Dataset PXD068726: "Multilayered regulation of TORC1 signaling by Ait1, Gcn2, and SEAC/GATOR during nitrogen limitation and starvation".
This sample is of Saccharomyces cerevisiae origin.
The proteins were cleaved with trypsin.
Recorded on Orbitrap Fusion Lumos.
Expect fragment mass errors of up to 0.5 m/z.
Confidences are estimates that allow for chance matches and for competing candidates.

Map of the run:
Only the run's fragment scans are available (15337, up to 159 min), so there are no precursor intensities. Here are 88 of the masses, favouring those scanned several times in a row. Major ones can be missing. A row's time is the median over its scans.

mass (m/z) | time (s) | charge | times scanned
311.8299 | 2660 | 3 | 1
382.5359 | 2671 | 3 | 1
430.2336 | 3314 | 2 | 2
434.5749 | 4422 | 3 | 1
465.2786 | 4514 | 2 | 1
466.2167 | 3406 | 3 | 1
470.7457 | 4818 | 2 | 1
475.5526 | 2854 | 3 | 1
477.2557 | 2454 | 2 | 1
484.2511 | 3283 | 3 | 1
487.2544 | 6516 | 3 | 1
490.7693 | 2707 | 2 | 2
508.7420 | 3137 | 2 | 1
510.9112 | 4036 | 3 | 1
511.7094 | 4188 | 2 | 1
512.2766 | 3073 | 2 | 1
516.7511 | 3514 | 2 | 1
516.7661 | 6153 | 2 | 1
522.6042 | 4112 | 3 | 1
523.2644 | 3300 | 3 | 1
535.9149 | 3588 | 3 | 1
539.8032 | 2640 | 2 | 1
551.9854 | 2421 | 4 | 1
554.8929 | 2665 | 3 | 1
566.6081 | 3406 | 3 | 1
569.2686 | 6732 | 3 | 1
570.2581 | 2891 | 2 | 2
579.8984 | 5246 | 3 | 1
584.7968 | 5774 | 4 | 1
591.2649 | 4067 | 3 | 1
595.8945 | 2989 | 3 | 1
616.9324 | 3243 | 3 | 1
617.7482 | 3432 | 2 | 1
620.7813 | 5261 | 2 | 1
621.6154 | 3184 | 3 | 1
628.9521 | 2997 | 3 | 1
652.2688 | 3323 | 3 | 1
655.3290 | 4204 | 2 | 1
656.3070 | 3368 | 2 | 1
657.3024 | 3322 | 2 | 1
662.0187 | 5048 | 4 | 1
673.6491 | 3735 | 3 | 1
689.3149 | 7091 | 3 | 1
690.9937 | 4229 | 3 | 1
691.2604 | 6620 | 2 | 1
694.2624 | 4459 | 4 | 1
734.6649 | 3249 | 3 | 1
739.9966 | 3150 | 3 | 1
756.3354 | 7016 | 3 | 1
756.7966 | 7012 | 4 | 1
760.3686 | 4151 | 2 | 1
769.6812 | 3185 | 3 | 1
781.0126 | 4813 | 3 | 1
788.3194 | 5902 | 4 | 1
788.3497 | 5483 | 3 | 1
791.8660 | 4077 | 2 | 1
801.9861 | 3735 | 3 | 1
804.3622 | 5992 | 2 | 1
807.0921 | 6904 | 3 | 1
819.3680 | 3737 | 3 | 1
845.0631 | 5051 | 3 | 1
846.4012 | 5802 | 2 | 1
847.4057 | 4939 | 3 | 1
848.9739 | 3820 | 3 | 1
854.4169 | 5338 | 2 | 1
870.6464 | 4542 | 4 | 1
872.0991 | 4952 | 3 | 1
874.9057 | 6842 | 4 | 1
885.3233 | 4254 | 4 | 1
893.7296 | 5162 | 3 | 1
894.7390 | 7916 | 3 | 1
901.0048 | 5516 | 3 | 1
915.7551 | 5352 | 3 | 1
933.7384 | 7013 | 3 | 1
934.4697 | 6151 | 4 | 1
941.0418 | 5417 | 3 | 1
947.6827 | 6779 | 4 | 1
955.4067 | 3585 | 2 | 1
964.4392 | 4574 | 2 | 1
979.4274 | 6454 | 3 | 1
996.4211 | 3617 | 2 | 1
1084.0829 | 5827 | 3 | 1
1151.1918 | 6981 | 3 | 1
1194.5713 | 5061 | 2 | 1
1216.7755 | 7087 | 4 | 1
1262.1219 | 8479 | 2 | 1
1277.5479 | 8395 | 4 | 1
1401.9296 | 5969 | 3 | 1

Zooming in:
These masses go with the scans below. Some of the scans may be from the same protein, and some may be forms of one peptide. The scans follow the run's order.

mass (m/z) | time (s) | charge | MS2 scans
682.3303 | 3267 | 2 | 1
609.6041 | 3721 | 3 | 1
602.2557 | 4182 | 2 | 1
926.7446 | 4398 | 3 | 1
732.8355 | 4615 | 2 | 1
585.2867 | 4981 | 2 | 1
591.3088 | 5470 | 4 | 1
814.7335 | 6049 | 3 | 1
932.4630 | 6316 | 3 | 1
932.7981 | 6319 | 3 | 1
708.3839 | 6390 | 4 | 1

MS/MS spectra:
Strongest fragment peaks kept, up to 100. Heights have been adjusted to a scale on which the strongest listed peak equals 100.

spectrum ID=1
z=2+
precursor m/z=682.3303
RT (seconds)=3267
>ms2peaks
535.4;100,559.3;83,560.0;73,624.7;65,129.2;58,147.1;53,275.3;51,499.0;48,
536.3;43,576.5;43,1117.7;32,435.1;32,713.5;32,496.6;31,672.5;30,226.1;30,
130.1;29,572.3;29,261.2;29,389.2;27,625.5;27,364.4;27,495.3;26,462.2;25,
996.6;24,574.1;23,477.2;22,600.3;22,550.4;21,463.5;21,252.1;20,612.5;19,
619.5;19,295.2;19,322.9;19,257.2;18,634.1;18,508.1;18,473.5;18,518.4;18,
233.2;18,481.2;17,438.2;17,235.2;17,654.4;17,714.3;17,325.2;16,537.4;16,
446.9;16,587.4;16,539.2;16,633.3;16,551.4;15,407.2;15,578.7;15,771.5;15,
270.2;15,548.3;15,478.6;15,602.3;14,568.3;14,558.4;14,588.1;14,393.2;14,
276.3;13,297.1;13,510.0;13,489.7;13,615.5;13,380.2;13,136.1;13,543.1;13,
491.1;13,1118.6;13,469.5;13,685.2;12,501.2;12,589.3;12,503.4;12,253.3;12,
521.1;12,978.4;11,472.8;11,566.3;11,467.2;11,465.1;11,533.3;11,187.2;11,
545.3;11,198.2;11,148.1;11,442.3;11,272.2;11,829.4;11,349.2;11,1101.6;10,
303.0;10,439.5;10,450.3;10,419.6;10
Fragment matches: 147.1 y1 +K; 275.3 y2 +K; 438.2 y3 +Y; 535.4 y4 +P; 672.5 y5 +H; 771.5 y6 +V; 450.3 y7++ +Q; 996.6 y8 +P; 499.0 y8++; 465.1 b4; 829.4 b7 +QVH; 129.2 y1-H2O; 257.2 y2-H2O; 270.2 b3-H3PO4; 495.3 b5-H3PO4; 496.6 b9-H3PO4++; 136.1 imm Y; 536.3 y4 isotope
Hits: {"(+42.01)-ASS(+79.97)PQVHPYKK": "very likely, 95%"}

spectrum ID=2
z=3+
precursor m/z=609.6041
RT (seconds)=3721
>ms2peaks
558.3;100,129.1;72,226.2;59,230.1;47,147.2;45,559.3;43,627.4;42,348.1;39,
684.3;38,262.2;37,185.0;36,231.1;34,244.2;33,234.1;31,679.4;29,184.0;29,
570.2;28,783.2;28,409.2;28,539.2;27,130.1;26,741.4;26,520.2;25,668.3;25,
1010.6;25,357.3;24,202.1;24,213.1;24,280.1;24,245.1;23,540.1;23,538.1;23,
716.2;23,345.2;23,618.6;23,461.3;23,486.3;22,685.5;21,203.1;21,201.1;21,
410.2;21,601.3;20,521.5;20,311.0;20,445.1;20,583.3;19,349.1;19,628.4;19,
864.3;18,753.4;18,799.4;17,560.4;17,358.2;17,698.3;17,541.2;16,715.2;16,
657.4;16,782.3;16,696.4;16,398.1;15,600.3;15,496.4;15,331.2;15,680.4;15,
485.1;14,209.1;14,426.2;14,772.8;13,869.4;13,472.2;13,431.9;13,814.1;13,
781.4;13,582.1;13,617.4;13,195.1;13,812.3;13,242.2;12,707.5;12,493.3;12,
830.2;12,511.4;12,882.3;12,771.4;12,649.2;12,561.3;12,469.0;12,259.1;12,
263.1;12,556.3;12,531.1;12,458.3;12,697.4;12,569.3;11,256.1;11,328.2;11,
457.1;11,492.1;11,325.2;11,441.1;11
Fragment matches: 147.2 y1 +K; 234.1 y2 +S; 348.1 y3 +N; 461.3 y4 +L; 558.3 y5 +P; 812.3 y7 +SS(+79.97); 869.4 y8 +G; 799.4 y14++; 230.1 b2 +ND; 345.2 b3 +D; 458.3 b4 +L; 129.1 y1-H2O; 331.2 y3-NH3; 771.4 y8-H3PO4; 213.1 b2-NH3; 202.1 a2; 559.3 y5 isotope
Hits: {"NDDLDKEQGSS(+79.97)PLNSK": "likely, 75%", "NDDLDKEQGS(+79.97)SPLNSK": "long shot, 20%"}
Positional isomers that this scan does not fully resolve.

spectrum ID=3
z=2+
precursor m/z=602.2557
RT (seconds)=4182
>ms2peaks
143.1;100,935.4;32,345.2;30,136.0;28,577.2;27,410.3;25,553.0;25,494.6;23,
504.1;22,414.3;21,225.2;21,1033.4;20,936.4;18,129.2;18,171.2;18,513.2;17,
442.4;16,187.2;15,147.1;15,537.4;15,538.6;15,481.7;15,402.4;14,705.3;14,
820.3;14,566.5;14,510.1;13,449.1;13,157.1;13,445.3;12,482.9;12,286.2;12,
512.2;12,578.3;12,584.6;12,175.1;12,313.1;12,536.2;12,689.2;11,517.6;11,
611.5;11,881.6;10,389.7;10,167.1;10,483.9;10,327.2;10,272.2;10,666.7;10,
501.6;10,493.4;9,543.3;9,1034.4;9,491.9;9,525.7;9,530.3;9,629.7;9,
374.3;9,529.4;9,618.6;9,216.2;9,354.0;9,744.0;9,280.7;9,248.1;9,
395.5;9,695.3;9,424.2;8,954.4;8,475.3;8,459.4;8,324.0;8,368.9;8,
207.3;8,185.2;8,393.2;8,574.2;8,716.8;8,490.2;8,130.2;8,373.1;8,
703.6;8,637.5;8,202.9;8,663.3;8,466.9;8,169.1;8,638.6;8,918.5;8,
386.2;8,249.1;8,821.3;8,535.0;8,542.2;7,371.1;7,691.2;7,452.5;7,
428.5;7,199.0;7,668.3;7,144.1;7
Fragment matches: 147.1 y1 +K; 248.1 y2 +T; 345.2 y3 +P; 512.2 y4 +S(+79.97); 402.4 y6++ +QY; 918.5 y7 +D; 1033.4 y8 +D; 171.2 b2 +GI; 286.2 b3 +D; 529.4 b5 +DQ; 414.3 y4-H3PO4; 577.2 y5-H3PO4; 705.3 y6-H3PO4; 820.3 y7-H3PO4; 935.4 y8-H3PO4; 143.1 a2; 373.1 a4; 136.0 imm Y; 578.3 y5-H3PO4 isotope; 821.3 y7-H3PO4 isotope; 936.4 y8-H3PO4 isotope; 1034.4 y8 isotope
Hits: {"GIDDQYS(+79.97)PTK": "near certain, 99%"}

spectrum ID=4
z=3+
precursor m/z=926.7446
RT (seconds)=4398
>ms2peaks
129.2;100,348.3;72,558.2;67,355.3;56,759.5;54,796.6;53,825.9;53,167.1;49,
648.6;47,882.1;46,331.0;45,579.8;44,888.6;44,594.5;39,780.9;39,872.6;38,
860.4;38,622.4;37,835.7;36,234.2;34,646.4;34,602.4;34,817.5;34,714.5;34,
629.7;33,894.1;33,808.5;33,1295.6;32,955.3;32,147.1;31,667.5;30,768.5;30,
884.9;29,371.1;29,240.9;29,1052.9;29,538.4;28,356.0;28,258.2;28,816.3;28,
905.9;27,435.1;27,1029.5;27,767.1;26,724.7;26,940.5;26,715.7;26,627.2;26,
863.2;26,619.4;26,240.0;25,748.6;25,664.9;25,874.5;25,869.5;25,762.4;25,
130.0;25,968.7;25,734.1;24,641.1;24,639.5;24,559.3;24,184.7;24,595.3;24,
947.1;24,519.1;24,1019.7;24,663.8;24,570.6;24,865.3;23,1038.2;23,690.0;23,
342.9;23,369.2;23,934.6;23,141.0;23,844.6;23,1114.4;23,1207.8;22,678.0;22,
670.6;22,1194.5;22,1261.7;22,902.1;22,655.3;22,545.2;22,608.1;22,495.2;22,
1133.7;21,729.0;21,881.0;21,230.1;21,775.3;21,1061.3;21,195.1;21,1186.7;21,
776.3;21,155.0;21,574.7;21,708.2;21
Fragment matches: 147.1 y1 +K; 234.2 y2 +S; 348.3 y3 +N; 558.2 y5 +PL; 869.5 y8 +GSS(+79.97); 495.2 y13+++; 258.2 b2 +QE; 1295.6 b11; 648.6 b11++; 762.4 b13++ +LD; 594.5 b15+++ +KE; 955.3 b16++ +Q; 129.2 y1-H2O; 714.5 y7-H3PO4; 230.1 a2; 894.1 precursor-H3PO4+++; 559.3 y5 isotope
Hits: {"QEDSFTSRNDDLDKEQGSS(+79.97)PLNSK as its M+1 isotope": "likely, 80%", "QEDSFTSRNDDLDKEQGS(+79.97)SPLNSK as its M+1 isotope": "long shot, 10%"}
Positional isomers that this scan does not fully resolve.

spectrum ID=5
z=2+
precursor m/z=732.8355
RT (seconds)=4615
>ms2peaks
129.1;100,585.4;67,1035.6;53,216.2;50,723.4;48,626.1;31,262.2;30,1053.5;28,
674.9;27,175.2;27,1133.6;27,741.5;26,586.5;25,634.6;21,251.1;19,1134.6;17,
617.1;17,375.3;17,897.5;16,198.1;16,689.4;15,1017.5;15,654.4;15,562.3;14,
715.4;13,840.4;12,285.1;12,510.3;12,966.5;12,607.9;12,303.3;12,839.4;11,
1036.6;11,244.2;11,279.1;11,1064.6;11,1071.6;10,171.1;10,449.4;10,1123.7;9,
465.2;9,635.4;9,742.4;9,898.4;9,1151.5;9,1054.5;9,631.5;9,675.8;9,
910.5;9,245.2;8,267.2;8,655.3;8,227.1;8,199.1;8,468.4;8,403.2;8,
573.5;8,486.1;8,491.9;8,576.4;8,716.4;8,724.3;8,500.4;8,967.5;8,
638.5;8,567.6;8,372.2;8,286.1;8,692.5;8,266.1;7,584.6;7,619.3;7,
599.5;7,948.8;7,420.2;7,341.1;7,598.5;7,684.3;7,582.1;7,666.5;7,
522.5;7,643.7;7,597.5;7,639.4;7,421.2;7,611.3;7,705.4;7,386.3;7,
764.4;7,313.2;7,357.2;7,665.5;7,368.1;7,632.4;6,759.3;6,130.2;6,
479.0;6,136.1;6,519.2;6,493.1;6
Fragment matches: 175.2 y1 +R; 262.2 y2 +S; 375.3 y3 +L; 585.4 y5 +PL; 839.4 y7 +SS(+79.97); 420.2 y7++; 689.4 y12++; 216.2 b2 +SK; 303.3 b3 +S; 626.1 b6 +S(+79.97)GV; 244.2 y2-H2O; 654.4 y6-H3PO4; 741.5 y7-H3PO4; 897.5 y9-H3PO4; 1064.6 y10-H3PO4; 1151.5 y11-H3PO4; 576.4 y11-H3PO4++; 198.1 b2-H2O; 285.1 b3-H2O; 372.2 b4-H3PO4; 510.3 b5-NH3; 723.4 precursor-H2O++; 586.5 y5 isotope; 742.4 y7-H3PO4 isotope; 898.4 y9-H3PO4 isotope
Hits: {"SKSS(+79.97)GVSS(+79.97)PLLSR": "likely, 80%", "SKSS(+79.97)GVS(+79.97)SPLLSR": "long shot, 10%"}
Positional isomers that this scan does not fully resolve.

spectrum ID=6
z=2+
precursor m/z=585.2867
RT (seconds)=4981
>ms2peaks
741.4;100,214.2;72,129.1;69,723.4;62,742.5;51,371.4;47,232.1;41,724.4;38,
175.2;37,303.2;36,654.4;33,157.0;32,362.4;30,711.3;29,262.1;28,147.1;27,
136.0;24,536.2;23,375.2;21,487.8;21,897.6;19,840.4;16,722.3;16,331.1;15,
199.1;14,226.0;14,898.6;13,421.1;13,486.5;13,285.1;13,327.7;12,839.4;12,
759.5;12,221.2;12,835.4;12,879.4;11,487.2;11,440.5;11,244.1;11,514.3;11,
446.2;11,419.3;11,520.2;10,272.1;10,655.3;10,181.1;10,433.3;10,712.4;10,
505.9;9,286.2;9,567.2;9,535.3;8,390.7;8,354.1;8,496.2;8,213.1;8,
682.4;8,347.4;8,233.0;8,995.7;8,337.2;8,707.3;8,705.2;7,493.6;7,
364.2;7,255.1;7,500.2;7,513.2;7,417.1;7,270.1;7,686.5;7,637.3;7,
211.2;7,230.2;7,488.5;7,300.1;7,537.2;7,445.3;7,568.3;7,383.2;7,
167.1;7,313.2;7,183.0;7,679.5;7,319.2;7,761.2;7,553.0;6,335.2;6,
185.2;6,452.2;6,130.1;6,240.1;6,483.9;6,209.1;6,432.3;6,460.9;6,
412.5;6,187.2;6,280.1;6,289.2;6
Fragment matches: 175.2 y1 +R; 262.1 y2 +S; 375.2 y3 +L; 839.4 y7; 232.1 b3 +SSG; 331.1 b4 +V; 682.4 b7 +SS(+79.97)P; 244.1 y2-H2O; 654.4 y6-H3PO4; 327.7 y6-H3PO4++; 741.4 y7-H3PO4; 371.4 y7-H3PO4++; 840.4 y8-H3PO4; 214.2 b3-H2O; 313.2 b4-H2O; 487.2 b6-H3PO4; 147.1 a2; 303.2 a4; 157.0 b2-H2O or y1-H2O; 536.2 precursor-H3PO4++; 655.3 y6-H3PO4 isotope; 742.5 y7-H3PO4 isotope
Hits: {"SSGVSS(+79.97)PLLSR": "very likely, 95%"}

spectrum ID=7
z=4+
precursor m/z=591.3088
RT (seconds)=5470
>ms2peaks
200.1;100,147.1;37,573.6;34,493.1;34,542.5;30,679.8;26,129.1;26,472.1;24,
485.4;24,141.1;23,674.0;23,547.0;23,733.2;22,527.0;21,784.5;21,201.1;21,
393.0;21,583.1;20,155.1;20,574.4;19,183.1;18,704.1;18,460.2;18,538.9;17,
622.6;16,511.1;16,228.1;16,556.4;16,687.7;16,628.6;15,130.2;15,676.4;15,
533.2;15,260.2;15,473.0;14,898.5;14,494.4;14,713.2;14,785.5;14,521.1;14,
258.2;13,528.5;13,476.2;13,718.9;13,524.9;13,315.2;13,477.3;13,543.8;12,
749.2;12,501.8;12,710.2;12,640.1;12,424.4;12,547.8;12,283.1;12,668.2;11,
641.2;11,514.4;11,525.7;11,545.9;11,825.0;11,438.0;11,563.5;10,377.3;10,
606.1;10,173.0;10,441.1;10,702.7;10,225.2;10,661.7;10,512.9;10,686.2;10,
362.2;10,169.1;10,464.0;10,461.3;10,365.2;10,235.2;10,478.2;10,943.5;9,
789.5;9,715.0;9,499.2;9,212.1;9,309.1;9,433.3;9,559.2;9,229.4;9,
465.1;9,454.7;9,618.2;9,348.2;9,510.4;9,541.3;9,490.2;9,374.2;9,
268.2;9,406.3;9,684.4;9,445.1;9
Fragment matches: 147.1 y1 +K; 260.2 y2 +I; 460.2 y4 +SL; 573.6 y5 +I; 784.5 y7 +PN; 898.5 y8 +N; 228.1 b2 +NI; 315.2 b3 +S; 485.4 b5 +GI; 542.5 b11-H2O++; 200.1 a2; 785.5 y7 isotope
Hits: {"NISGISHSAPHS(+79.97)PVNPNISLIK": "toss-up, 55%", "NISGISHS(+79.97)APHSPVNPNISLIK": "long shot, 20%", "NISGIS(+79.97)HSAPHSPVNPNISLIK": "long shot, 15%"}
Positional isomers that this scan does not fully resolve.

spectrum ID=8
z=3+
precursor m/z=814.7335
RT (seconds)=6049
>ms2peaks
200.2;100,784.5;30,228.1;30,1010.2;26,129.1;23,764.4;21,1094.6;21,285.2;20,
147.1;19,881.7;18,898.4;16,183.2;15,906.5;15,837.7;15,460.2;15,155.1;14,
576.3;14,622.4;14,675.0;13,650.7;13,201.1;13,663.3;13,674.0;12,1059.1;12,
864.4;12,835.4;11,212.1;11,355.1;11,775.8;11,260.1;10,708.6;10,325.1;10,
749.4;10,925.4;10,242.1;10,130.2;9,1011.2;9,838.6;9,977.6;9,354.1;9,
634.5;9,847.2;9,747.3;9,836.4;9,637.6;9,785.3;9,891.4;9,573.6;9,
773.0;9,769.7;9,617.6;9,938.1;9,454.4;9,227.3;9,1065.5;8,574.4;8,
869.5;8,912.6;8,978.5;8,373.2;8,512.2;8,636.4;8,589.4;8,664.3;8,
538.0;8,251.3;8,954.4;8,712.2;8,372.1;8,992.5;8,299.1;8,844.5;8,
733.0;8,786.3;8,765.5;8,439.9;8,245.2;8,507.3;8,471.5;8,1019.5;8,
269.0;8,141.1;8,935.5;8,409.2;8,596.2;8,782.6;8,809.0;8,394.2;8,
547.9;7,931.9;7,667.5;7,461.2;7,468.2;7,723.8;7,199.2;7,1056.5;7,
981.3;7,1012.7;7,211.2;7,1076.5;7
Fragment matches: 147.1 y1 +K; 260.1 y2 +I; 373.2 y3 +L; 460.2 y4 +S; 784.5 y7 +PNI; 898.4 y8 +N; 1094.6 y10 +PV; 228.1 b2 +NI; 372.1 b4 +SG; 675.0 b12++; 773.0 b14++ +PV; 935.5 b17++ +NPN; 1059.1 y20-H3PO4++; 354.1 b4-H2O; 468.2 b5-NH3; 869.5 b16-H2O++; 200.2 a2; 785.3 y7 isotope
Hits: {"NISGIS(+79.97)HSAPHS(+79.97)PVNPNISLIK": "long shot, 30%", "NISGIS(+79.97)HS(+79.97)APHSPVNPNISLIK": "long shot, 25%", "NISGISHS(+79.97)APHS(+79.97)PVNPNISLIK": "long shot, 20%", "NIS(+79.97)GIS(+79.97)HSAPHSPVNPNISLIK": "long shot, 10%", "anything else": "long shot, 15%"}
Positional isomers that this scan does not fully resolve.

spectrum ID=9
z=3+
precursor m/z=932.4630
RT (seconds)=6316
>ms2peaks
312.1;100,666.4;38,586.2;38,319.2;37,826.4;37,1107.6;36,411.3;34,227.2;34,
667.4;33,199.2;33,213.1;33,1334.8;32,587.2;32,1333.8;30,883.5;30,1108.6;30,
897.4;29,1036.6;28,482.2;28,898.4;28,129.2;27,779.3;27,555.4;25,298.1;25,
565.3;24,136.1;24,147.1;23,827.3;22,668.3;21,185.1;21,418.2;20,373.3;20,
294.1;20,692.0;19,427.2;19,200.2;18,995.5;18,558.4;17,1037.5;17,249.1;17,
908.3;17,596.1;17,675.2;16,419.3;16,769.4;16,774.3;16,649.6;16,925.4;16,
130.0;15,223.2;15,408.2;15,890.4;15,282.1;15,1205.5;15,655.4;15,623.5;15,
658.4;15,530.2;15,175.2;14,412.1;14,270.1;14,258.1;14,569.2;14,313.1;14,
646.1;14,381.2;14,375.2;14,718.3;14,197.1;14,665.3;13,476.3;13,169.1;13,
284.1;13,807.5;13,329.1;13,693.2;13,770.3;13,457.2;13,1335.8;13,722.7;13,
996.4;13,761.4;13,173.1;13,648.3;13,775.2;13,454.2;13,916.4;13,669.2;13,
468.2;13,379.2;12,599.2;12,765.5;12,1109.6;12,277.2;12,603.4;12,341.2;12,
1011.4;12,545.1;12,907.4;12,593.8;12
Fragment matches: 147.1 y1 +K; 319.2 y3 +TA; 418.2 y4 +V; 565.3 y5 +F; 666.4 y6 +T; 907.4 y8 +QI; 1036.6 y9 +E; 1107.6 y10 +A; 1333.8 y12 +PE; 897.4 y17++; 213.1 b2 +DP; 312.1 b3 +V; 411.3 b4 +V; 482.2 b5 +A; 807.5 b8-H3PO4; 185.1 a2; 1037.5 y9 isotope; 1108.6 y10 isotope
Hits: {"DPVVAKQS(+79.97)PTASSNPEAEQITFVTAK": "very likely, 90%"}

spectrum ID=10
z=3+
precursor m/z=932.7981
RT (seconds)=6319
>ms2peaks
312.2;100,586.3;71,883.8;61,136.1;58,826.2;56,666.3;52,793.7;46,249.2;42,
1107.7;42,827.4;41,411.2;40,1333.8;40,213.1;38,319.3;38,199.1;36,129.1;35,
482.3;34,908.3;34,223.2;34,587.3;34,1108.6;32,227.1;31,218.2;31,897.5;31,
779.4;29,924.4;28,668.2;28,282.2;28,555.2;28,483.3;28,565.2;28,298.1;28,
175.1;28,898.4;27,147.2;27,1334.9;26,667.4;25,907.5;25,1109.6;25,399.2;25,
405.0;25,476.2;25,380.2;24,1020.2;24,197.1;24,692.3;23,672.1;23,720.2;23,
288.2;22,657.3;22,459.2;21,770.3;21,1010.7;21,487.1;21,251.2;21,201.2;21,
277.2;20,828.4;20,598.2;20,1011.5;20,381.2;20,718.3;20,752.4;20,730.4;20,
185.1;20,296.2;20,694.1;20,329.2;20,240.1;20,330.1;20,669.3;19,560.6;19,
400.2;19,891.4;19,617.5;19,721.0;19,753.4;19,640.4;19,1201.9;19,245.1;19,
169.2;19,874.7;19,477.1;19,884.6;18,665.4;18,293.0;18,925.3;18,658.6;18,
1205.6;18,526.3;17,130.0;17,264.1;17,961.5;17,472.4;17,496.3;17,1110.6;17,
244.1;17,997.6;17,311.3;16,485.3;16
Fragment matches: 147.2 y1 +K; 218.2 y2 +A; 319.3 y3 +T; 565.2 y5 +FV; 666.3 y6 +T; 779.4 y7 +I; 907.5 y8 +Q; 1107.7 y10 +AE; 1333.8 y12 +PE; 897.5 y17++; 213.1 b2 +DP; 312.2 b3 +V; 411.2 b4 +V; 482.3 b5 +A; 129.1 y1-H2O; 201.2 y2-NH3; 185.1 a2; 667.4 y6 isotope; 1108.6 y10 isotope; 1334.9 y12 isotope
Hits: {"DPVVAKQS(+79.97)PTASSNPEAEQITFVTAK as its M+1 isotope": "very likely, 95%"}

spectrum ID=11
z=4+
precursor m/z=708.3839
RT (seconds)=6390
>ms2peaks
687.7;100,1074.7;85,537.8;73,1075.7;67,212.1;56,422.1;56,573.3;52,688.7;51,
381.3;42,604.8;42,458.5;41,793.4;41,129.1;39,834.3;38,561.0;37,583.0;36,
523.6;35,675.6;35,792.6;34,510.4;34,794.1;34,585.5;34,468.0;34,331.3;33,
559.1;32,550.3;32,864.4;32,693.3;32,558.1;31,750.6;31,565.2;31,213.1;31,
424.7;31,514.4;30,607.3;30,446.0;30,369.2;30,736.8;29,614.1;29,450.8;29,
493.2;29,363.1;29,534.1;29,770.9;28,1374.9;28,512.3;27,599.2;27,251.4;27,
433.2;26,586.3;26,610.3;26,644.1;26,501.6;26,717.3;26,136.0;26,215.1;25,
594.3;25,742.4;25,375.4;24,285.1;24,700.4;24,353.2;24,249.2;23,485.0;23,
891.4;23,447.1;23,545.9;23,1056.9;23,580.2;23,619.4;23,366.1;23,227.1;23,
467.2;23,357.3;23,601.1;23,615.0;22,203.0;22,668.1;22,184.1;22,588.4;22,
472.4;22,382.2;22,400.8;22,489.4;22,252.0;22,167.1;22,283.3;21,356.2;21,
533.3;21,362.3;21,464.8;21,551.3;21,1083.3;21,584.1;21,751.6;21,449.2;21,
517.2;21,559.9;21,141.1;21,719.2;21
Fragment matches: 458.5 y4; 864.4 y7 +LHR; 489.4 y8++ +L; 1074.7 y9 +P; 687.7 y12++ +PAM; 793.4 y14++ +PN; 583.0 b5; 446.0 b8++ +PPL; 129.1 y1-H2O; 565.2 b5-H2O
Hits: {"ES(+79.97)KGTPPLNQLPNPAMPLLHRPTLK as its M+1 isotope": "toss-up, 60%", "ESKGT(+79.97)PPLNQLPNPAMPLLHRPTLK as its M+1 isotope": "long shot, 35%"}
Positional isomers that this scan does not fully resolve.

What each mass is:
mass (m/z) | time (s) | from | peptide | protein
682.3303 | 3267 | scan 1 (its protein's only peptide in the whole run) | (+42.01)-ASS(+79.97)PQVHPYKK | SKT5 (rests on one peptide)
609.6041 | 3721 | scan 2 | NDDLDKEQGSS(+79.97)PLNSK (site uncertain) | RPH1
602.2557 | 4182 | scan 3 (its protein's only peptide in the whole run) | GIDDQYS(+79.97)PTK | MTL1 (rests on one peptide)
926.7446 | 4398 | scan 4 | QEDSFTSRNDDLDKEQGSS(+79.97)PLNSK as its M+1 isotope (site uncertain) | RPH1
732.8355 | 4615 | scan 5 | SKSS(+79.97)GVSS(+79.97)PLLSR (site uncertain) | RPH1
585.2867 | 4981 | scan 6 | SSGVSS(+79.97)PLLSR | RPH1
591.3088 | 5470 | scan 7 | NISGISHSAPHS(+79.97)PVNPNISLIK (site uncertain) | RPH1
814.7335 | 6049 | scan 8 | NISGIS(+79.97)HSAPHS(+79.97)PVNPNISLIK (site uncertain) | RPH1
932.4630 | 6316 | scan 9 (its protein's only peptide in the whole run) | DPVVAKQS(+79.97)PTASSNPEAEQITFVTAK | RAD52 (rests on one peptide)
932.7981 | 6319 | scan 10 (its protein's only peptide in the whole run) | DPVVAKQS(+79.97)PTASSNPEAEQITFVTAK as its M+1 isotope | RAD52 (rests on one peptide)
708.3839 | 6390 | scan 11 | ES(+79.97)KGTPPLNQLPNPAMPLLHRPTLK as its M+1 isotope (site uncertain) | RPH1

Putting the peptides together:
- Scans 2, 4, 5, 6, 7, 8 and 11: 6 peptides of DNA damage-responsive transcriptional repressor RPH1 (RPH1, P39956). These scans cover residues 377-401, 423-435, 550-571 and 671-694 of its 796 residues.